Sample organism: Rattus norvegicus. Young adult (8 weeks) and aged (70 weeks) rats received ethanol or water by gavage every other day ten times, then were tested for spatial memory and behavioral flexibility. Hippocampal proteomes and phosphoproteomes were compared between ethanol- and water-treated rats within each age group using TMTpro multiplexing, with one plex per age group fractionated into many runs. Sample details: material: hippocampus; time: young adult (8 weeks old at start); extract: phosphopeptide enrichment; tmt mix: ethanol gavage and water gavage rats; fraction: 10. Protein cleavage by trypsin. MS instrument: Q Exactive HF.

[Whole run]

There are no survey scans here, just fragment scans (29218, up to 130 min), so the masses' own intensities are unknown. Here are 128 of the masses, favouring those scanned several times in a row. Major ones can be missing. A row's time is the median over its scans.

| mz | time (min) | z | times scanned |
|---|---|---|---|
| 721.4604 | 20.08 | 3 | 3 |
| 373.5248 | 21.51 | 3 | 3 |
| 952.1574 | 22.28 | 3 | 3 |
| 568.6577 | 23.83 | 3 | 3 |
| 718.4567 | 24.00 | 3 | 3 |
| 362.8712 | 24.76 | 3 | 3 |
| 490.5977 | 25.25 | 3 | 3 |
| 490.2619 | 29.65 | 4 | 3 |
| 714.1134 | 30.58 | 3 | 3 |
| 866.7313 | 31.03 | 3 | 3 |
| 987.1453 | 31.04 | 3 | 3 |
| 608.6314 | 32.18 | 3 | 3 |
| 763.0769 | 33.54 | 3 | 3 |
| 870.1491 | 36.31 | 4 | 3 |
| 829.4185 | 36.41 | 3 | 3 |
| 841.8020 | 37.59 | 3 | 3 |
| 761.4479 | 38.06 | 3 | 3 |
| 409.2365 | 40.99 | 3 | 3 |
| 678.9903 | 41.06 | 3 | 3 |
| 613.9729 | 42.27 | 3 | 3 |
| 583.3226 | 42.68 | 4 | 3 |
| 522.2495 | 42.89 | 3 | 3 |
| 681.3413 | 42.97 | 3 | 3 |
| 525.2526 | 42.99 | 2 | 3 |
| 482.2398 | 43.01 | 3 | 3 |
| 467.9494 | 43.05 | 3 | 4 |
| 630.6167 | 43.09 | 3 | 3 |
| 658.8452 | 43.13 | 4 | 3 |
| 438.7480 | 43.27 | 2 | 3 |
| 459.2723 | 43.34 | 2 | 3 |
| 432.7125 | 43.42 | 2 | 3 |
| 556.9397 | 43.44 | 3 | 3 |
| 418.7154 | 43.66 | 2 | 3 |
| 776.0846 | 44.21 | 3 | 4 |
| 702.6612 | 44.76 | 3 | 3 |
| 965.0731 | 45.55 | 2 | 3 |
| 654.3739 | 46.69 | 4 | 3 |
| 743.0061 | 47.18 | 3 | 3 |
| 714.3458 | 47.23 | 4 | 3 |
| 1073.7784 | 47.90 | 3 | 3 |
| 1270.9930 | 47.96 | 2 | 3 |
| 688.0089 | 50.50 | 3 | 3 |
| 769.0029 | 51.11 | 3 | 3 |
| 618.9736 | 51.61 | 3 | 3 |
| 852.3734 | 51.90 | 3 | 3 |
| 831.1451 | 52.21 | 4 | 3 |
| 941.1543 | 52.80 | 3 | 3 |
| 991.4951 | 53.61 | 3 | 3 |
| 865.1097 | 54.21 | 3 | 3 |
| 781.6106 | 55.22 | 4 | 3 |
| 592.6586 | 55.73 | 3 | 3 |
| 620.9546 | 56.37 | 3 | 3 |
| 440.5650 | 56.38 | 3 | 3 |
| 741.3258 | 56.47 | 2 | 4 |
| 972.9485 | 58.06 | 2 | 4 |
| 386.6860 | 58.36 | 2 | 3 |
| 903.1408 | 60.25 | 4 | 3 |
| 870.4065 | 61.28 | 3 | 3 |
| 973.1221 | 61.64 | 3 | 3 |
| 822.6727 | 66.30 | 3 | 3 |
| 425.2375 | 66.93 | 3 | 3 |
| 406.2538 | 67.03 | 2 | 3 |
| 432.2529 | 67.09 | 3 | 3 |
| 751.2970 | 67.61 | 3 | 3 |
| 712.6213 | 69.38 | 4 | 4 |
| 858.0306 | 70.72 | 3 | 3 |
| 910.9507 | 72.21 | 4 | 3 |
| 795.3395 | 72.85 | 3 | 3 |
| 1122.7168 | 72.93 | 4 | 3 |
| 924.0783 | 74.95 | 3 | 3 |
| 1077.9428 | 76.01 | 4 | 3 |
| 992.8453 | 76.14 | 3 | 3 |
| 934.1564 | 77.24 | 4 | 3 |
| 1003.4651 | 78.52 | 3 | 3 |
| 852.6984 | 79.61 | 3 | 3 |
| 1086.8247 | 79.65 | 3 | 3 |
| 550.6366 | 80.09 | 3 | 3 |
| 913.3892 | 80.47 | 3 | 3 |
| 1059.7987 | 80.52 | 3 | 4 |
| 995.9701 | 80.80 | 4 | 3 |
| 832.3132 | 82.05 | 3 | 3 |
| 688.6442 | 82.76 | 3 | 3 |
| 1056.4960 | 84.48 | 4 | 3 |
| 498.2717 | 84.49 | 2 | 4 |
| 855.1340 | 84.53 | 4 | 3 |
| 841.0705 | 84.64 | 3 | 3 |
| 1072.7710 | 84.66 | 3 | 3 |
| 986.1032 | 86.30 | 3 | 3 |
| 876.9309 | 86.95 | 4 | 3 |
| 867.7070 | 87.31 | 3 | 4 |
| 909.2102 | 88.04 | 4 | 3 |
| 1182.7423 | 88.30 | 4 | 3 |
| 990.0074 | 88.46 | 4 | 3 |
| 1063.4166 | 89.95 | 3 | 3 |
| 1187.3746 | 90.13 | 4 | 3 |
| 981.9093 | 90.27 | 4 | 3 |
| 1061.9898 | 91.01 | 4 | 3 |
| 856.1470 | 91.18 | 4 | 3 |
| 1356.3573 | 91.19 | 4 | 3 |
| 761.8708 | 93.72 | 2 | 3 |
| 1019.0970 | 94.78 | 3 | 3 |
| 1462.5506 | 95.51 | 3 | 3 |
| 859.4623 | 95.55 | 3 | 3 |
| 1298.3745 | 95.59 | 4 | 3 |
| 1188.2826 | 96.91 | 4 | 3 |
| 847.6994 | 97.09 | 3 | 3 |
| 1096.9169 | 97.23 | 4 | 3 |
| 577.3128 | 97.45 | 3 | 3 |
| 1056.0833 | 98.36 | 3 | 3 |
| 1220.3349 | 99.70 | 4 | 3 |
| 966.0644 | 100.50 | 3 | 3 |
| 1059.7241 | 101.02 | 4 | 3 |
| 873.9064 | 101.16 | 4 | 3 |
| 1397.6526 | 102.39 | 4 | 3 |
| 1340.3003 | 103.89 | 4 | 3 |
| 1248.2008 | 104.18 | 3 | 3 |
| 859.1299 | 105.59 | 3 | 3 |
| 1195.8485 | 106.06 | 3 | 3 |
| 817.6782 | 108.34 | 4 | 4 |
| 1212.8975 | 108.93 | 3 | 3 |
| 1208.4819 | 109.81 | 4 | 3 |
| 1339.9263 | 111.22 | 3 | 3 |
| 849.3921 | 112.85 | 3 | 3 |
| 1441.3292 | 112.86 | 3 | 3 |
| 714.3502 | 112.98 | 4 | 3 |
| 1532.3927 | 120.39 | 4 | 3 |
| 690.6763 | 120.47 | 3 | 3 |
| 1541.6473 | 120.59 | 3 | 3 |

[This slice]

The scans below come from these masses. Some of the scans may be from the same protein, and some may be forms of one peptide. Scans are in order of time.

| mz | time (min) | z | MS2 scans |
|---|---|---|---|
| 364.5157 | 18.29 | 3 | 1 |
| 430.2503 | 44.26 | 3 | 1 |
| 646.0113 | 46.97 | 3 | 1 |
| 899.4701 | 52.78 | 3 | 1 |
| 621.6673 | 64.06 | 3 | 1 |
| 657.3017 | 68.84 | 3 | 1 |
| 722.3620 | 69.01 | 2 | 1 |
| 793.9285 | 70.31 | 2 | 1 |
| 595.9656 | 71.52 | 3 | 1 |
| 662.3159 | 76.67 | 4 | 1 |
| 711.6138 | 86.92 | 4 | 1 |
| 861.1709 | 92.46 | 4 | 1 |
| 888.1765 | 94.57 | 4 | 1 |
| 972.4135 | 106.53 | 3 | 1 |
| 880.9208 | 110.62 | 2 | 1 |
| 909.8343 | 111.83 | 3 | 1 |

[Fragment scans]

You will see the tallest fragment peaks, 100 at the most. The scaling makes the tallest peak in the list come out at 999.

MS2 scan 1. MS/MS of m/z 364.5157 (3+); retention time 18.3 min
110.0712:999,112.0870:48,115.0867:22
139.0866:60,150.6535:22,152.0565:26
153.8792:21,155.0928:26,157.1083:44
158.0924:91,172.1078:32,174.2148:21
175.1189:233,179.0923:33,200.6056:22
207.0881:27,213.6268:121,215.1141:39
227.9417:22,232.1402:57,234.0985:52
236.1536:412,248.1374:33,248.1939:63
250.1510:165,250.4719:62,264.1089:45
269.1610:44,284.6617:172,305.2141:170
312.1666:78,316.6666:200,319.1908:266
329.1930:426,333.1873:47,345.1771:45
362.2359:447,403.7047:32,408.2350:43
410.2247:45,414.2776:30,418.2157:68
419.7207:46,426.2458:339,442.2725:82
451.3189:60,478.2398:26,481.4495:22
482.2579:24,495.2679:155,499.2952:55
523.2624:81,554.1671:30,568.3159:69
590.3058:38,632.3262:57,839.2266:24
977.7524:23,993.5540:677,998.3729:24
Possible sequences:
1. (+304.21)-GHS(+79.97)PPGR, 99%
Peak identities:
110.0712 → imm H
362.2359 → b1
329.1930 → y3
426.2458 → y4
175.1189 → y1
316.6666 → y6-H3PO4²⁺
284.6617 → b3-H3PO4²⁺
305.2141 → whole tag
250.1510 → b2²⁺
495.2679 → y5-H3PO4
213.6268 → y4²⁺
158.0924 → y1-NH3
312.1666 → y3-NH3
568.3159 → b3-H3PO4
232.1402 → y2
632.3262 → y6-H3PO4
499.2952 → b2
112.0870 → imm R-NH3
333.1873 → b4-H3PO4²⁺
410.2247 → b6-H3PO4²⁺
157.1083 → y1-H2O
408.2350 → y4-H2O
215.1141 → y2-NH3
248.1374 → y5-H3PO4²⁺

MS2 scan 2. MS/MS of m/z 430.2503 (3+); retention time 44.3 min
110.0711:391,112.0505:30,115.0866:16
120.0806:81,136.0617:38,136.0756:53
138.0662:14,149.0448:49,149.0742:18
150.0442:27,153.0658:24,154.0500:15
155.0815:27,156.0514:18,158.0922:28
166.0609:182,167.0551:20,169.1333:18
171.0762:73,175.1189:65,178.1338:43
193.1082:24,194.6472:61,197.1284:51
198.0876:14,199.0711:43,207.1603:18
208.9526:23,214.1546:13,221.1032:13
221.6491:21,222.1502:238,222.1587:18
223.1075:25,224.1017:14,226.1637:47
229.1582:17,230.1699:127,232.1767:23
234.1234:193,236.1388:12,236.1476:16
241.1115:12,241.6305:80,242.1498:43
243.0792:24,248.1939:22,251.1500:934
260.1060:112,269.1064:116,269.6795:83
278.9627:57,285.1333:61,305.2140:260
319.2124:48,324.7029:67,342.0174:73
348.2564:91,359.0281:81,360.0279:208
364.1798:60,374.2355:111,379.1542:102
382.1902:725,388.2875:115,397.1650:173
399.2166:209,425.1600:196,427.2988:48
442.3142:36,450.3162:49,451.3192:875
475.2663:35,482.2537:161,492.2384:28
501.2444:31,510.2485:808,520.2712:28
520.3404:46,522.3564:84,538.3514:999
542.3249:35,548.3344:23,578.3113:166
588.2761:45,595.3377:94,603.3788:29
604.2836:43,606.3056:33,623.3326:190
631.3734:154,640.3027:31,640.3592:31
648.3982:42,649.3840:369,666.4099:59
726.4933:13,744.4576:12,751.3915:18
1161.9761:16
Possible sequences:
1. LHMQLQSK(+304.21), 99%
Peak identities:
538.3514 → y2
251.1500 → b2
451.3192 → y1
510.2485 → b4
382.1902 → b3
110.0711 → imm H
649.3840 → y3-NH3
305.2140 → whole tag
623.3326 → b5
397.1650 → internal HMQ
482.2537 → a4
269.1064 → internal HM
260.1060 → internal MQ
595.3377 → a5
269.6795 → y2²⁺
324.7029 → y3-H2O²⁺
364.1798 → b3-H2O
666.4099 → y3
226.1637 → y1²⁺
520.3404 → y2-H2O
242.1498 → internal QL
648.3982 → y3-H2O
606.3056 → b5-NH3
492.2384 → b4-H2O
751.3915 → b6
214.1546 → internal QL-CO
241.1115 → internal HM-CO

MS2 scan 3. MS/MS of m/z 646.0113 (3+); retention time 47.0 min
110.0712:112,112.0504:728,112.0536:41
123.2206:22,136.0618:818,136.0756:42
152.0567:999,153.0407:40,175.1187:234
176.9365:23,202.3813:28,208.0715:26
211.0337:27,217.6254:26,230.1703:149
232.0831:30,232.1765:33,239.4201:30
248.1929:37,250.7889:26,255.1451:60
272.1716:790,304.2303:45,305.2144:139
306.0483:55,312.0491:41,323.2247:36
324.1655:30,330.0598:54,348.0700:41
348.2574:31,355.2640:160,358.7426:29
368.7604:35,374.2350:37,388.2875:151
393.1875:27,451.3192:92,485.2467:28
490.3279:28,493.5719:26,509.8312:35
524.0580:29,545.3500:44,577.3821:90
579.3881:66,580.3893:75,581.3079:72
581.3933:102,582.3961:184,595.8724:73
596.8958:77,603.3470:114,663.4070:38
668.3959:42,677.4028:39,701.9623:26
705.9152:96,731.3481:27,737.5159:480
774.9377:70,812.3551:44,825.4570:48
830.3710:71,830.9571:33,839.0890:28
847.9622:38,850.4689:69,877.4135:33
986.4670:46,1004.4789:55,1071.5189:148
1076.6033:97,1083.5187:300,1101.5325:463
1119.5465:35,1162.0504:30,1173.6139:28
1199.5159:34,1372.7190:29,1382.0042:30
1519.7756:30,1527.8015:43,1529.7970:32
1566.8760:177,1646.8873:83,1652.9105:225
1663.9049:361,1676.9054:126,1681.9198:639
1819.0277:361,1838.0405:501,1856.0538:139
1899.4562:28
Possible sequences:
1. (+304.21)-K(+304.21)PPSATYGSS(+79.97)PR, 95%
Peak identities:
272.1716 → y2
737.5159 → b1
1101.5325 → y11-H3PO4
175.1187 → y1
1566.8760 → b10-H3PO4
305.2144 → whole tag
705.9152 → b8²⁺
595.8724 → b6²⁺
255.1451 → y2-NH3
1004.4789 → y10-H3PO4
545.3500 → b5²⁺
668.3959 → b7-H2O²⁺
136.0756 → imm Y
677.4028 → b7²⁺
509.8312 → b4²⁺
1199.5159 → y11
485.2467 → y5-H3PO4

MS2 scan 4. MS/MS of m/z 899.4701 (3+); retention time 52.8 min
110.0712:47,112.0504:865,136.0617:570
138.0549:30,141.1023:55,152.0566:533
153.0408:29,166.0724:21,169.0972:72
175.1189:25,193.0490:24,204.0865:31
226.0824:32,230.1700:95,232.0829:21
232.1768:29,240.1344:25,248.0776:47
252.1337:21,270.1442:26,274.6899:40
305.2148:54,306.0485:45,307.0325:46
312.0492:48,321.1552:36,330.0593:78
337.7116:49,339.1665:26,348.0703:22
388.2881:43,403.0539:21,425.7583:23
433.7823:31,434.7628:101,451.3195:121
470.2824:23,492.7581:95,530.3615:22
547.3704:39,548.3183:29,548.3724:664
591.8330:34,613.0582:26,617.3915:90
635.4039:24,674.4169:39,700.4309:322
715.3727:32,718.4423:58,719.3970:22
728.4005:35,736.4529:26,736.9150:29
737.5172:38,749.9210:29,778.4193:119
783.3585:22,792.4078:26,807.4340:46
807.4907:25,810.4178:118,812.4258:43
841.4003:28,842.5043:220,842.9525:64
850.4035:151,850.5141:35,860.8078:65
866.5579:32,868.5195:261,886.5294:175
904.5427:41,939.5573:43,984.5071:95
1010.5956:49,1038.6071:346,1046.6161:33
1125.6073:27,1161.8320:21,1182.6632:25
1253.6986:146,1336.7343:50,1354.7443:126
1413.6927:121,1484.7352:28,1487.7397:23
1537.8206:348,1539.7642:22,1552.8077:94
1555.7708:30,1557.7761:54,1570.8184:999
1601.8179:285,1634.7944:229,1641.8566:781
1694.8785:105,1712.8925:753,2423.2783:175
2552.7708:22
Possible sequences:
1. (+304.21)-K(+304.21)EGDGSATTDAAPATS(+79.97)PK(+304.21), 95%
2. (+304.21)-K(+304.21)EGDGSATTDAAPAT(+79.97)SPK(+304.21), 5%
Peak identities for the first candidate:
1570.8184 → b10
1641.8566 → b11
1712.8925 → b12
548.3724 → y2
1038.6071 → b4
886.5294 → y6-H3PO4
1253.6986 → b7
1354.7443 → b8
451.3195 → y1
1694.8785 → b12-H2O
492.7581 → y6²⁺
984.5071 → y6
1552.8077 → b10-H2O
617.3915 → y3-H3PO4
169.0972 → internal AP
718.4423 → y4-H3PO4
141.1023 → internal AP-CO
305.2148 → whole tag
1336.7343 → b8-H2O
812.4258 → b11-H2O²⁺
274.6899 → y2²⁺
737.5172 → b1
728.4005 → b9²⁺
591.8330 → b6²⁺
866.5579 → b2
715.3727 → y3
433.7823 → b2²⁺
548.3183 → b5²⁺
270.1442 → internal PAT
1182.6632 → b6
240.1344 → internal AAP
530.3615 → y2-H2O
719.3970 → b9-H2O²⁺
252.1337 → internal PAT-H2O

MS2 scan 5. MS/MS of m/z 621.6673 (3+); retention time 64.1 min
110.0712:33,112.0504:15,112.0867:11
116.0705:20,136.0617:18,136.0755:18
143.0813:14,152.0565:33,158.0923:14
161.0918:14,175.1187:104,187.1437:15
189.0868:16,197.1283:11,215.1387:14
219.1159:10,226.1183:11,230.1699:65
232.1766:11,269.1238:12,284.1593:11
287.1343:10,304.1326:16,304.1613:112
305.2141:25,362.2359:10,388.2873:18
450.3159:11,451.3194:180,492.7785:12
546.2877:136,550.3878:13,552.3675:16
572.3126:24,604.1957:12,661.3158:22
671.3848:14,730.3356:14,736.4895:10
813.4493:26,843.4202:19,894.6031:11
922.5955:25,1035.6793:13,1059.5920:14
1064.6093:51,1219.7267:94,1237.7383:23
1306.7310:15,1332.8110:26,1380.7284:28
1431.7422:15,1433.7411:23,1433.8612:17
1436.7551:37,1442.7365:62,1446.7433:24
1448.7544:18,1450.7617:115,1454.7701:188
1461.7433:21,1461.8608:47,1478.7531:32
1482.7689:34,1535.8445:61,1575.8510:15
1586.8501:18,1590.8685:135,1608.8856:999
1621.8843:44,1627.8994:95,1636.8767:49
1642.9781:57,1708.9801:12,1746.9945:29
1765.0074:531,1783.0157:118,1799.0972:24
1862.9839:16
Possible sequences:
1. (+304.21)-GQK(+304.21)LS(+79.97)DLEER, 99%
Peak identities:
546.2877 → y4
304.1613 → y2
175.1187 → y1
1219.7267 → b6-H3PO4
1461.8608 → b8-H3PO4
1332.8110 → b7-H3PO4
305.2141 → whole tag
922.5955 → b3
661.3158 → y5
843.4202 → y7-H3PO4
1862.9839 → prec
158.0923 → y1-NH3
730.3356 → y6-H3PO4
1035.6793 → b4
112.0867 → imm R-NH3
894.6031 → a3
362.2359 → b1
287.1343 → y2-NH3

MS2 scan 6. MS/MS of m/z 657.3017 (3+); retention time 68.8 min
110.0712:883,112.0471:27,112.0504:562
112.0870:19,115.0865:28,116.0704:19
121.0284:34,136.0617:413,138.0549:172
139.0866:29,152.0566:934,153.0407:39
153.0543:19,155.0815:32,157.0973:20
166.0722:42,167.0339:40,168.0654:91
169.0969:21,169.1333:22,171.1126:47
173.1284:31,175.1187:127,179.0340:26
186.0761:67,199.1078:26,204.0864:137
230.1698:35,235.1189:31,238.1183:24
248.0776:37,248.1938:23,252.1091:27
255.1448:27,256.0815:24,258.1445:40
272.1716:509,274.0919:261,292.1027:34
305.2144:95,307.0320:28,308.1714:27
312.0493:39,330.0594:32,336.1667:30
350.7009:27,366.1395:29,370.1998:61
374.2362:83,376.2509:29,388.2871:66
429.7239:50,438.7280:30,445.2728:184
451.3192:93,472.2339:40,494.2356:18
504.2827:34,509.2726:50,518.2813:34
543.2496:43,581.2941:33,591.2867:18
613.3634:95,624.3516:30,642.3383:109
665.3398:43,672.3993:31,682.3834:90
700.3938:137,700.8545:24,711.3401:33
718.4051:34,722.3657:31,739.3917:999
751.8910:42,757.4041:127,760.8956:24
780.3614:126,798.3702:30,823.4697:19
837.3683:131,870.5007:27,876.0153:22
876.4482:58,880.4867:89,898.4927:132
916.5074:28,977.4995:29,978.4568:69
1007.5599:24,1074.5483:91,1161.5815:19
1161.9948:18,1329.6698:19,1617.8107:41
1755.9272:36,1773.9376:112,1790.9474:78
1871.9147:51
Possible sequences:
1. (+304.21)-S(+79.97)APASPTHPGLMS(+79.97)PR, 99%
Peak identities:
739.3917 → y7-H3PO4
110.0712 → imm H
272.1716 → y2
445.2728 → b2-H3PO4
700.3938 → b5-H3PO4
898.4927 → b7-H3PO4
837.3683 → y7
175.1187 → y1
780.3614 → b5-H2O
642.3383 → y6-H3PO4
305.2144 → whole tag
613.3634 → b4-H3PO4
1074.5483 → y10-H3PO4
978.4568 → b7-H2O
370.1998 → y7-H3PO4²⁺
876.4482 → y8-H3PO4
171.1126 → internal GL
543.2496 → b2
665.3398 → y13-H3PO4²⁺
472.2339 → y4-H3PO4
518.2813 → b8-H3PO4²⁺
711.3401 → b4
581.2941 → y11-H3PO4²⁺
155.0815 → internal PG
235.1189 → internal HP
798.3702 → b5
438.7280 → y8-H3PO4²⁺
336.1667 → internal PTH
977.4995 → y9-H3PO4
255.1448 → y2-NH3
199.1078 → internal PT
700.8545 → b11²⁺
169.0969 → internal AP
1329.6698 → y13-H3PO4
112.0870 → imm R-NH3
1161.5815 → y11-H3PO4
591.2867 → internal PASPTH

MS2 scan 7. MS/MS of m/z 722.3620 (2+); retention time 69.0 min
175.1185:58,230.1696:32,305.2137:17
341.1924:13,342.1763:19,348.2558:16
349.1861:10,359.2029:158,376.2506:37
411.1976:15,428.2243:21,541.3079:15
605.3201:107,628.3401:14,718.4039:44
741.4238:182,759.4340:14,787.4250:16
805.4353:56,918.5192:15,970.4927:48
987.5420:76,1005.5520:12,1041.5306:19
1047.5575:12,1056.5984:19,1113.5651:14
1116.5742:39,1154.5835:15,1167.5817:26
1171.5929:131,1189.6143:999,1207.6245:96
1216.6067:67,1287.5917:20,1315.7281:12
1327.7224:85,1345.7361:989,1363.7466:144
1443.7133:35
Possible sequences:
1. (+304.21)-AGGDLSLS(+79.97)PSR, 99%
Peak identities:
741.4238 → y7-H3PO4
359.2029 → y3
605.3201 → b4
987.5420 → b8-H3PO4
175.1185 → y1
805.4353 → b6
970.4927 → y10-H3PO4
718.4039 → b5
376.2506 → b1
1443.7133 → prec
428.2243 → y4-H3PO4
342.1763 → y3-NH3
305.2137 → whole tag
348.2558 → a1
787.4250 → b6-H2O
411.1976 → y7-H2O²⁺
541.3079 → y5-H3PO4
918.5192 → b7
628.3401 → y6-H3PO4
341.1924 → y3-H2O

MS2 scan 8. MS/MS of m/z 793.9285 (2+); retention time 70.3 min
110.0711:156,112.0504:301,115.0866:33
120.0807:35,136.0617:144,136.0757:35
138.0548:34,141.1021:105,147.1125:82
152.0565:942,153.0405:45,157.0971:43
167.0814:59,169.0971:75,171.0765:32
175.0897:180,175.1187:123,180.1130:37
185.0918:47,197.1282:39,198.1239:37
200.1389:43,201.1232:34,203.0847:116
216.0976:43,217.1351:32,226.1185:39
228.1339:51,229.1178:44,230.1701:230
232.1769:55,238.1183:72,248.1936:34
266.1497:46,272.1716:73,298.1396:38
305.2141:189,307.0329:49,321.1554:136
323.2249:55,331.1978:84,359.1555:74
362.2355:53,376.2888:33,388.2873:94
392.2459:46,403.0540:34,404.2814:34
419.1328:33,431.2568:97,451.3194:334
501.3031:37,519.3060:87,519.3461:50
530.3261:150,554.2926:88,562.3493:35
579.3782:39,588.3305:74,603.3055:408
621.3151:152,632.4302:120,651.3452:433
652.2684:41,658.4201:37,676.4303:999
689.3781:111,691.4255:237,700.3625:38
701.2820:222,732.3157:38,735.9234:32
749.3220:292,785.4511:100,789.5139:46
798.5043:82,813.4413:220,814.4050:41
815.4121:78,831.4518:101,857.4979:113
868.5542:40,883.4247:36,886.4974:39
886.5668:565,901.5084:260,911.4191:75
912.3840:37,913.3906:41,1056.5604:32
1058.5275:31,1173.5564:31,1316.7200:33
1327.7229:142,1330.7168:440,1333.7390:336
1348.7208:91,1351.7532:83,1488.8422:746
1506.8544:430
Possible sequences:
1. (+304.21)-GS(+79.97)GDPLPQK(+304.21), 98%
Peak identities:
676.4303 → y3
886.5668 → y5
603.3055 → b4-H3PO4
451.3194 → y1
701.2820 → b4
813.4413 → b6-H3PO4
305.2141 → whole tag
431.2568 → b2-H3PO4
911.4191 → b6
362.2355 → b1
789.5139 → y4
579.3782 → y2
700.3625 → b5-H3PO4
658.4201 → y3-H2O
501.3031 → y6²⁺
883.4247 → a6
562.3493 → y2-NH3

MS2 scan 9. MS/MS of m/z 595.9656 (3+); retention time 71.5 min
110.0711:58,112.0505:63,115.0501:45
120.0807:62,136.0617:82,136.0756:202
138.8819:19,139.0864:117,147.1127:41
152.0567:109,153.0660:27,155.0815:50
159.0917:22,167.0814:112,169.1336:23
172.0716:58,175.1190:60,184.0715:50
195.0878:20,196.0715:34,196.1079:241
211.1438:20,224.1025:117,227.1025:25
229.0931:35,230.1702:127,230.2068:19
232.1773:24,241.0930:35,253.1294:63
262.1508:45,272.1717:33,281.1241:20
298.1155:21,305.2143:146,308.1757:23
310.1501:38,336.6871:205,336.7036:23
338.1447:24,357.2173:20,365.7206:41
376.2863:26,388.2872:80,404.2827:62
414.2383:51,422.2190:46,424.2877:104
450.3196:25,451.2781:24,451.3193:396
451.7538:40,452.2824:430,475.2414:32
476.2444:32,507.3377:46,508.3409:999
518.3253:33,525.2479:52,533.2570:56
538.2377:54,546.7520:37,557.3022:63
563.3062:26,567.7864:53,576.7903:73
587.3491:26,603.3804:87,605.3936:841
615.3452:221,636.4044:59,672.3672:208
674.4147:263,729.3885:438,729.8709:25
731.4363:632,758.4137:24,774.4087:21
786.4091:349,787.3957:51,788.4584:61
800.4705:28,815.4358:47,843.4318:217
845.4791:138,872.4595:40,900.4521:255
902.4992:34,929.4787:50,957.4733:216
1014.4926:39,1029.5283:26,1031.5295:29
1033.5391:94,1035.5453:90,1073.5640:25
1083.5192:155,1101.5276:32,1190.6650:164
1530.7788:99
Possible sequences:
1. (+304.21)-FYGGGGGGGS(+79.97)PGK(+304.21), 99%
Peak identities:
508.3409 → y2
605.3936 → y3
731.4363 → y5-H3PO4
729.3885 → b4
452.2824 → b1
451.3193 → y1
786.4091 → b5
674.4147 → y4-H3PO4
900.4521 → b7
615.3452 → b2
843.4318 → b6
957.4733 → b8
672.3672 → b3
136.0756 → imm Y
1083.5192 → b10-H3PO4
305.2143 → whole tag
845.4791 → y7-H3PO4
424.2877 → a1
120.0807 → imm F
788.4584 → y6-H3PO4
172.0716 → internal GGG
929.4787 → a8
155.0815 → internal PG
815.4358 → a6
115.0501 → internal GG
451.7538 → y8-H3PO4²⁺
872.4595 → a7
1014.4926 → b9
229.0931 → internal GGGG
902.4992 → y8-H3PO4
587.3491 → a2
563.3062 → prec-H3PO4³⁺
1073.5640 → y11-H3PO4
758.4137 → a5

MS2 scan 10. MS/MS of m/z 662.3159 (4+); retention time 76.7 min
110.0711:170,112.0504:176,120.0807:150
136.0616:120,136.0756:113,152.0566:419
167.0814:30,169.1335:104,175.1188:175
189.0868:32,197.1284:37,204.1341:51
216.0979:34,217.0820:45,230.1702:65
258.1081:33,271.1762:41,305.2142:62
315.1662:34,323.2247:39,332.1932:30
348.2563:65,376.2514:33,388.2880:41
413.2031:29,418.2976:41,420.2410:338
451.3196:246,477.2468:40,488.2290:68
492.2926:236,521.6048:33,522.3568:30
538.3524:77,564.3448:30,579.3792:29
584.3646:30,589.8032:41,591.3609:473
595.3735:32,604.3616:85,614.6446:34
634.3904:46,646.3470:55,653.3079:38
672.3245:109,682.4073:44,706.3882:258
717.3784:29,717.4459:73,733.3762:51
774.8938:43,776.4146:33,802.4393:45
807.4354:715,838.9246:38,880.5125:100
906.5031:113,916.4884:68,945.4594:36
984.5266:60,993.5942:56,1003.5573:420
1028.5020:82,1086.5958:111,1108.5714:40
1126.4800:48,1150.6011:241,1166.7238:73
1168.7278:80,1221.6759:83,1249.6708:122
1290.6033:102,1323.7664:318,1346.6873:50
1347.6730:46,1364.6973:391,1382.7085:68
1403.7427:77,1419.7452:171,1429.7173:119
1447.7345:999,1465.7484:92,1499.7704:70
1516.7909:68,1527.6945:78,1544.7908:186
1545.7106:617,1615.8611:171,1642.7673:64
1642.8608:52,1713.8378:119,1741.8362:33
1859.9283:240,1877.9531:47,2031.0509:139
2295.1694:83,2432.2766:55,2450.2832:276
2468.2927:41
Possible sequences:
1. (+304.21)-DHDRRPS(+79.97)VDT(+79.97)PVTDVGFLR, 99%
Peak identities:
807.4354 → y7
1545.7106 → b10-H3PO4
591.3609 → y5
1003.5573 → y9
1364.6973 → b9-H3PO4
420.2410 → b1
706.3882 → y6
1150.6011 → b7-H3PO4
492.2926 → y4
175.1188 → y1
110.0711 → imm H
120.0807 → imm F
1249.6708 → b8-H3PO4
906.5031 → y8
1086.5958 → y10-H3PO4
672.3245 → b3
169.1335 → internal PV-CO
488.2290 → b9³⁺
1642.7673 → b11-H3PO4
305.2142 → whole tag
984.5266 → b5
217.0820 → internal TD
271.1762 → y2-NH3
197.1284 → internal PV
1741.8362 → b12-H3PO4
189.0868 → internal TD-CO
413.2031 → internal PVTD

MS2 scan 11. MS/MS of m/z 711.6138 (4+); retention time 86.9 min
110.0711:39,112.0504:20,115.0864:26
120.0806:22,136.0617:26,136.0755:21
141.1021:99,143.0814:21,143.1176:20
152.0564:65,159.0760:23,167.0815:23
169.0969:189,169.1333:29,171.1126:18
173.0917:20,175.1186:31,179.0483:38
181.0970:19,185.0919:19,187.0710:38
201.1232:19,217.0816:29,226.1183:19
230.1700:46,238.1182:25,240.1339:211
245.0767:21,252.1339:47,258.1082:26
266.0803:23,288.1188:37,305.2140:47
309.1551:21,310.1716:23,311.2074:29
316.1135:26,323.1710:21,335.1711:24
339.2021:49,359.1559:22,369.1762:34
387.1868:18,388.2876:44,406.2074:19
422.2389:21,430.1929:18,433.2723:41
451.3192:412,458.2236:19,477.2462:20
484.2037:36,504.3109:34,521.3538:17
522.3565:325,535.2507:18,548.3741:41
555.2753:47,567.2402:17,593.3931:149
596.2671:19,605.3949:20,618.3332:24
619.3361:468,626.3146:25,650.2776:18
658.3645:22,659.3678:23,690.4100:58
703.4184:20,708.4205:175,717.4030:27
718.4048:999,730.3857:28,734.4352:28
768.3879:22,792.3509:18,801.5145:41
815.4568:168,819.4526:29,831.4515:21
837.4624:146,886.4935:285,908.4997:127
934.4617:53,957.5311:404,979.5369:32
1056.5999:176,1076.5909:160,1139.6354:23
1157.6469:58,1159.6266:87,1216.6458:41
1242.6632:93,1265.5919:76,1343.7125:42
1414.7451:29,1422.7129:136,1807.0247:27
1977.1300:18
Possible sequences:
1. (+304.21)-QADVPAAVTDAAATT(+79.97)PAAEDAAK(+304.21), 90%
2. (+304.21)-QADVPAAVTDAAAT(+79.97)TPAAEDAAK(+304.21), 5%
Peak identities for the first candidate:
718.4048 → b4
619.3361 → b3
451.3192 → y1
957.5311 → b7
522.3565 → y2
886.4935 → b6
240.1339 → internal PAA
169.0969 → internal PA
1056.5999 → b8
708.4205 → y4
815.4568 → b5
1076.5909 → y8
593.3931 → y3
837.4624 → y5
908.4997 → y6
141.1021 → internal PA-CO
1159.6266 → y9-H3PO4
690.4100 → y4-H2O
1157.6469 → b9
339.2021 → internal VPAA
555.2753 → internal PAAVTD
305.2140 → whole tag
1343.7125 → b11
433.2723 → b1
187.0710 → internal AD
288.1188 → internal TDA
484.2037 → internal PAAED
504.3109 → b2
369.1762 → internal PAAE
979.5369 → y7
1414.7451 → b12
217.0816 → internal TD
819.4526 → y5-H2O
115.0864 → internal AA-CO
258.1082 → internal DAA
316.1135 → internal AED
1139.6354 → b9-H2O
159.0760 → internal AD-CO
359.1559 → internal TDAA
143.0814 → internal AA
245.0767 → internal ED
143.1176 → internal AV-CO
173.0917 → internal AT
201.1232 → internal VT
387.1868 → internal AVTD
171.1126 → internal AV

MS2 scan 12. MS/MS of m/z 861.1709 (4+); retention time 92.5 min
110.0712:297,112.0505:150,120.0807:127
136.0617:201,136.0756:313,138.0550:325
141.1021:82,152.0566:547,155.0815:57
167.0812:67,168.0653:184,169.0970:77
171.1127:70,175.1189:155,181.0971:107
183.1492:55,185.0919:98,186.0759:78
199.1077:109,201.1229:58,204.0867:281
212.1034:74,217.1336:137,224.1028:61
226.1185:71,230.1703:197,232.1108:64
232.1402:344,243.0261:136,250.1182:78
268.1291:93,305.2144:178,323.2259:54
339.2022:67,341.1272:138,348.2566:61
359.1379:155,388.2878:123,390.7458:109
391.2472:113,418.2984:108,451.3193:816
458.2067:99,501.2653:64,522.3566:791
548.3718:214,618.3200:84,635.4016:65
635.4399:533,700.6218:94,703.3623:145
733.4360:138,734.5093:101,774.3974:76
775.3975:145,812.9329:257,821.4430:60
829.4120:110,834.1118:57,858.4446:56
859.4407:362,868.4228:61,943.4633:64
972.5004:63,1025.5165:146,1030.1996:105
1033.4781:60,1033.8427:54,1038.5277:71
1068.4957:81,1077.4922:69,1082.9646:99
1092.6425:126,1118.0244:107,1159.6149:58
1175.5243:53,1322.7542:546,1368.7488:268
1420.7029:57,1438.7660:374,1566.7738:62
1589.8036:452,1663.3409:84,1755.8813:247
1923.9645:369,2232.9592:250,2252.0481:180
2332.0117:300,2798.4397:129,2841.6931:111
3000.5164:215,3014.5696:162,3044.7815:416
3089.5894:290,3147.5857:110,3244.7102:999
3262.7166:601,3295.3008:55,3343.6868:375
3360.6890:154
Possible sequences:
1. (+304.21)-HGC(+57.02)SLPS(+79.97)PLC(+57.02)HPSYADSVPTC(+57.02)VIAK(+304.21), 85%
2. something else, 15%
Peak identities:
451.3193 → y1
522.3566 → y2
635.4399 → y3
859.4407 → b5
136.0756 → imm Y
2332.0117 → b18-H2O
110.0712 → imm H
2232.9592 → b17-H2O
2252.0481 → b18-H3PO4
305.2144 → whole tag
359.1379 → internal PTC(+57.02)
1025.5165 → b7-H3PO4
341.1272 → internal PTC(+57.02)-H2O
1092.6425 → y7
734.5093 → y4
458.2067 → internal C(+57.02)SLP
1033.4781 → b16-H3PO4²⁺
1175.5243 → b18²⁺

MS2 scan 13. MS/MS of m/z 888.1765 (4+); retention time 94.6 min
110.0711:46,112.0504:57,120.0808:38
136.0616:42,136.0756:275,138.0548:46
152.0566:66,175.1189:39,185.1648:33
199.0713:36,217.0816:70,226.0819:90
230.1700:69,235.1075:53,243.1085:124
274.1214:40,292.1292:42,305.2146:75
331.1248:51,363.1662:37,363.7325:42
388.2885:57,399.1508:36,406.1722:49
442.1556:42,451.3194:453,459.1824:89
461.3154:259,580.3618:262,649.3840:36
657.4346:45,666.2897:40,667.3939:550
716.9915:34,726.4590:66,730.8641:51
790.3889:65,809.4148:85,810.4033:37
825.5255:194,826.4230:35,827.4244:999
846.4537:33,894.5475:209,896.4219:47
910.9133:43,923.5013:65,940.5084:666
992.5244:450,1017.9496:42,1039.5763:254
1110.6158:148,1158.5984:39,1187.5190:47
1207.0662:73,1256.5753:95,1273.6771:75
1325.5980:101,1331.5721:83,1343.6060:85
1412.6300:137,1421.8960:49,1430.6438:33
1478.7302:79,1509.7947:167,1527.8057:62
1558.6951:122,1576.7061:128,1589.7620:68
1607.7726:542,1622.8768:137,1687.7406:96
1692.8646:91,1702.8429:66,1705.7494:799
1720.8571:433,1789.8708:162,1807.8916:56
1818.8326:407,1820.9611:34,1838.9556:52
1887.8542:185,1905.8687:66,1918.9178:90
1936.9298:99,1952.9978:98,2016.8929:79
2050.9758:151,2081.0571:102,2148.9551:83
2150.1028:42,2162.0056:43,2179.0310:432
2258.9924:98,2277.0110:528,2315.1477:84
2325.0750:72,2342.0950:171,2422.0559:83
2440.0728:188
Possible sequences:
1. (+304.21)-RPVS(+79.97)VS(+79.97)PSSSQEISENQYAVIC(+57.02)SEK(+304.21), 98%
Peak identities:
827.4244 → y4
1705.7494 → b12
940.5084 → y5
667.3939 → y3
1607.7726 → b12-H3PO4
2277.0110 → b17
451.3194 → y1
992.5244 → b6-H3PO4
1720.8571 → b13-H3PO4
2179.0310 → b17-H3PO4
1818.8326 → b13
136.0756 → imm Y
580.3618 → y2
461.3154 → b1
1039.5763 → y6
825.5255 → b5-H3PO4
2440.0728 → b18
1887.8542 → b14-H2O
2342.0950 → b18-H3PO4
2050.9758 → b16-H3PO4
1110.6158 → y7
1576.7061 → b11
243.1085 → internal NQ
1558.6951 → b11-H2O
1936.9298 → b15-H3PO4
2258.9924 → b17-H2O
1687.7406 → b12-H2O
1256.5753 → b8-H2O
459.1824 → internal SENQ
809.4148 → y4-H2O
1343.6060 → b9-H2O
2148.9551 → b16
2422.0559 → b18-H2O
1478.7302 → b11-H3PO4
2016.8929 → b15-H2O
1273.6771 → y8
305.2146 → whole tag
1207.0662 → b19-H3PO4²⁺
217.0816 → internal SE
1905.8687 → b14
726.4590 → b4-H3PO4
923.5013 → b5
1807.8916 → b14-H3PO4
235.1075 → internal YA
331.1248 → internal SEN
406.1722 → internal NQY
657.4346 → b3
1017.9496 → b15²⁺
292.1292 → internal QY
363.7325 → b4-H3PO4²⁺
274.1214 → internal IC(+57.02)
810.4033 → y4-NH3
363.1662 → internal QYA
649.3840 → y3-H2O
199.0713 → internal SE-H2O
1430.6438 → b10-H2O

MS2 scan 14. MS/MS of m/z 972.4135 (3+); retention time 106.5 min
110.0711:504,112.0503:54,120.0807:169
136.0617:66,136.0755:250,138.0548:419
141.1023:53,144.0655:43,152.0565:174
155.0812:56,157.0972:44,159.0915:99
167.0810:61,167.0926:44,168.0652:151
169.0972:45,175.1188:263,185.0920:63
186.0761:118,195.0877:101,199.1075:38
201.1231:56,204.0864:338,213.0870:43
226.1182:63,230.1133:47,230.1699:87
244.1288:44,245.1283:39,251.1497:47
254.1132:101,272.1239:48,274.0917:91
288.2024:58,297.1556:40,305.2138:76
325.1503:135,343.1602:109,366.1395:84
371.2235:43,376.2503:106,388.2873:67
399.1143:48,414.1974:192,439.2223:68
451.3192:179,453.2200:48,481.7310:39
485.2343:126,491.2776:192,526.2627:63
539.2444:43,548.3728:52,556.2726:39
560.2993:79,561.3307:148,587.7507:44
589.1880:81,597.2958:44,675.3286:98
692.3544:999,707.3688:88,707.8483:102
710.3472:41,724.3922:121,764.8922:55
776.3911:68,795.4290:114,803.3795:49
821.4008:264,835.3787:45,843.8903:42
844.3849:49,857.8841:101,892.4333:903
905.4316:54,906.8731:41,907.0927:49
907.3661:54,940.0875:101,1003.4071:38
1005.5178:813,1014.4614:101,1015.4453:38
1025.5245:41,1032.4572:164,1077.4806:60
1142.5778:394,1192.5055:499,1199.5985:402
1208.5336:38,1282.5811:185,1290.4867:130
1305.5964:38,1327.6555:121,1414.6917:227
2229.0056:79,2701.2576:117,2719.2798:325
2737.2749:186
Possible sequences:
1. (+304.21)-ADS(+79.97)FS(+79.97)EGDDLSQGHLAEPC(+57.02)FLR, 99%
Peak identities:
692.3544 → y5
892.4333 → y7
1005.5178 → y8
110.0711 → imm H
1199.5985 → y10
1142.5778 → y9
821.4008 → y6
175.1188 → y1
1414.6917 → y12
491.2776 → b2
120.0807 → imm F
1290.4867 → b9-H3PO4
1327.6555 → y11
376.2503 → b1
707.8483 → y12²⁺
195.0877 → internal GH
675.3286 → y5-NH3
707.3688 → b4-H3PO4
560.2993 → b3-H3PO4
305.2138 → whole tag
288.2024 → y2
201.1231 → internal LS
803.3795 → y6-H2O
251.1497 → internal HL
167.0926 → internal GH-CO
906.8731 → b14-H3PO4²⁺
1003.4071 → b6-H3PO4

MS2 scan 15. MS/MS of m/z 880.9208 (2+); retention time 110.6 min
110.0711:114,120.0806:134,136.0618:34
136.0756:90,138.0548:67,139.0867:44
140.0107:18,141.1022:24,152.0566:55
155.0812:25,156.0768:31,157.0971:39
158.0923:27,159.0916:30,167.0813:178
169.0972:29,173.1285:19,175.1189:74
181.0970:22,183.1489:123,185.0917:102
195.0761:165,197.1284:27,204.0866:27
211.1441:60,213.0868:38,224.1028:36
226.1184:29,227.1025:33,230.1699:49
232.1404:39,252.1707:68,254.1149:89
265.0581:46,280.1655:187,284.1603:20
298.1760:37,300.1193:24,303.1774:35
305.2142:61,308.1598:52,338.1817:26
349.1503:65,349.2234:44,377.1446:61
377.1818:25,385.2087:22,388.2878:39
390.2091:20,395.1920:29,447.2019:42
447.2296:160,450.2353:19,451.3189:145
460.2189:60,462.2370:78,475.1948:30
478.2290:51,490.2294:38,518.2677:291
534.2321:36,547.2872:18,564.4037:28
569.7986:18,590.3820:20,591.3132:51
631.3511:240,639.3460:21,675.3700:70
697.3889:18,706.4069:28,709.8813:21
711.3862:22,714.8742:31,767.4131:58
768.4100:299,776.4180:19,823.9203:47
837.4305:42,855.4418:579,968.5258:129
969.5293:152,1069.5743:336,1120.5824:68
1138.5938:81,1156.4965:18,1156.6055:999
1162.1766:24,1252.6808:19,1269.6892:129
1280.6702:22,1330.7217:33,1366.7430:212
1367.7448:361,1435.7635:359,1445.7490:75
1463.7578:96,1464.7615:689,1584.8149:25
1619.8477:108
Possible sequences: unknown

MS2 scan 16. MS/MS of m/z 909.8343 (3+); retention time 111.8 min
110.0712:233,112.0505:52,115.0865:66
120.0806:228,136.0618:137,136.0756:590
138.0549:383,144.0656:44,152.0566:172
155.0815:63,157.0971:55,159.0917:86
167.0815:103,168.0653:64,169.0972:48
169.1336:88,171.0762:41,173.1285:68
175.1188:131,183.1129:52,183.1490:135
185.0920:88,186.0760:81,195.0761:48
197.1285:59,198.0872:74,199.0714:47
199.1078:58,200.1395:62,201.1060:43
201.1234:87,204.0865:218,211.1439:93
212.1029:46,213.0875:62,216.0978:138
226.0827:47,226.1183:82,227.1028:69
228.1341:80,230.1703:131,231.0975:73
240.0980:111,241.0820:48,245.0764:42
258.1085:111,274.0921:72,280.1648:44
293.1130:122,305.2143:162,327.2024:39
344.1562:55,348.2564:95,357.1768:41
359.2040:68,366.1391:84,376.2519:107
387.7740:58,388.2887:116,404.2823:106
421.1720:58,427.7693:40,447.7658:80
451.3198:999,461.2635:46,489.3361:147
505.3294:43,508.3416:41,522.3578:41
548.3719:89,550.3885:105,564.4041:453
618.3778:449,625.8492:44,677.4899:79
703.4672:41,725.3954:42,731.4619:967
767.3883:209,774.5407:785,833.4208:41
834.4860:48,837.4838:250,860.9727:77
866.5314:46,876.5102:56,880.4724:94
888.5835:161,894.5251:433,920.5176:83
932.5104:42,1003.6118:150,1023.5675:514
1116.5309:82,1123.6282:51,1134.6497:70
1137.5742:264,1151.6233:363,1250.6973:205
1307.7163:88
Possible sequences:
1. (+304.21)-AIEIYEQVGANTMDNPLLK(+304.21), 99%
Peak identities:
451.3198 → y1
731.4619 → b4
774.5407 → y4
136.0756 → imm Y
1023.5675 → b6
564.4041 → y2
618.3778 → b3
894.5251 → b5
1151.6233 → b7
1250.6973 → b8
305.2143 → whole tag
888.5835 → y5
1003.6118 → y6
489.3361 → b2
216.0978 → internal NT
183.1490 → internal PL-CO
293.1130 → internal YE
258.1085 → internal EQ
240.0980 → internal EQ-H2O
376.2519 → b1
348.2564 → a1
211.1439 → internal PL
1307.7163 → b9
228.1341 → internal QV
677.4899 → y3
198.0872 → internal NT-H2O
1134.6497 → y7
200.1395 → internal QV-CO
387.7740 → y4²⁺
421.1720 → internal YEQ
876.5102 → b5-H2O
157.0971 → internal VG
344.1562 → internal GANT
1123.6282 → a7
212.1029 → internal NP
866.5314 → a5
703.4672 → a4
357.1768 → internal EQV

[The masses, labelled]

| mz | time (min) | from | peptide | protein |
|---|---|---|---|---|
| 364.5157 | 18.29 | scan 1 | (+304.21)-GHS(+79.97)PPGR | Pcnx3 |
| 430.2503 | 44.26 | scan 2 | LHMQLQSK(+304.21) | Napb |
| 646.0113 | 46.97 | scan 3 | (+304.21)-K(+304.21)PPSATYGSS(+79.97)PR | Begain |
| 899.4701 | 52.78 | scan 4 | (+304.21)-K(+304.21)EGDGSATTDAAPATS(+79.97)PK(+304.21) (site uncertain) | Gap43 |
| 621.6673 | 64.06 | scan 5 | (+304.21)-GQK(+304.21)LS(+79.97)DLEER | Stxbp5 |
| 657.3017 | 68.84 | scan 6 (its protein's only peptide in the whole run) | (+304.21)-S(+79.97)APASPTHPGLMS(+79.97)PR | Foxk1 (rests on one peptide) |
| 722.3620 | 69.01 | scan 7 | (+304.21)-AGGDLSLS(+79.97)PSR | Begain |
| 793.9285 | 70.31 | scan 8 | (+304.21)-GS(+79.97)GDPLPQK(+304.21) | Pcnx3 |
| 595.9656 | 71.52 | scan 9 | (+304.21)-FYGGGGGGGS(+79.97)PGK(+304.21) | Begain |
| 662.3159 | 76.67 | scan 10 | (+304.21)-DHDRRPS(+79.97)VDT(+79.97)PVTDVGFLR | Begain |
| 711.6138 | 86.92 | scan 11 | (+304.21)-QADVPAAVTDAAATT(+79.97)PAAEDAAK(+304.21) (site uncertain) | Gap43 |
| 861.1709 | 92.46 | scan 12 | (+304.21)-HGC(+57.02)SLPS(+79.97)PLC(+57.02)HPSYADSVPTC(+57.02)VIAK(+304.21) | Begain |
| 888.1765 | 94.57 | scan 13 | (+304.21)-RPVS(+79.97)VS(+79.97)PSSSQEISENQYAVIC(+57.02)SEK(+304.21) | Stxbp5 |
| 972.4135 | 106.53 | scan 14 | (+304.21)-ADS(+79.97)FS(+79.97)EGDDLSQGHLAEPC(+57.02)FLR | Begain |
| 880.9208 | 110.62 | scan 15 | unlabelled | - |
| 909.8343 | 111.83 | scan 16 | (+304.21)-AIEIYEQVGANTMDNPLLK(+304.21) | Napb |

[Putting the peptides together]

- Scans 1 and 8: 2 peptides of Pecanex-like protein (Pcnx3, D3ZSQ1). These scans cover residues 286-294 and 400-406 of its 2041 residues.
- Scans 2 and 16: 2 peptides of Beta-soluble NSF attachment protein (Napb, P85969). These scans cover residues 71-78 and 180-198 of its 297 residues.
- Scans 3, 7, 9, 10, 12 and 14: 6 peptides of Brain-enriched guanylate kinase-associated protein (Begain, O88881). These scans cover residues 180-204, 259-277, 355-366, 465-477 and 492-524 of its 611 residues.
- Scans 4 and 11: 2 peptides of Neuromodulin (Gap43, P07936). These scans cover residues 81-98 and 158-180 of its 226 residues.
- Scans 5 and 13: 2 peptides of Syntaxin-binding protein 5 (Stxbp5, Q9WU70). These scans cover residues 898-922 and 1113-1122 of its 1152 residues.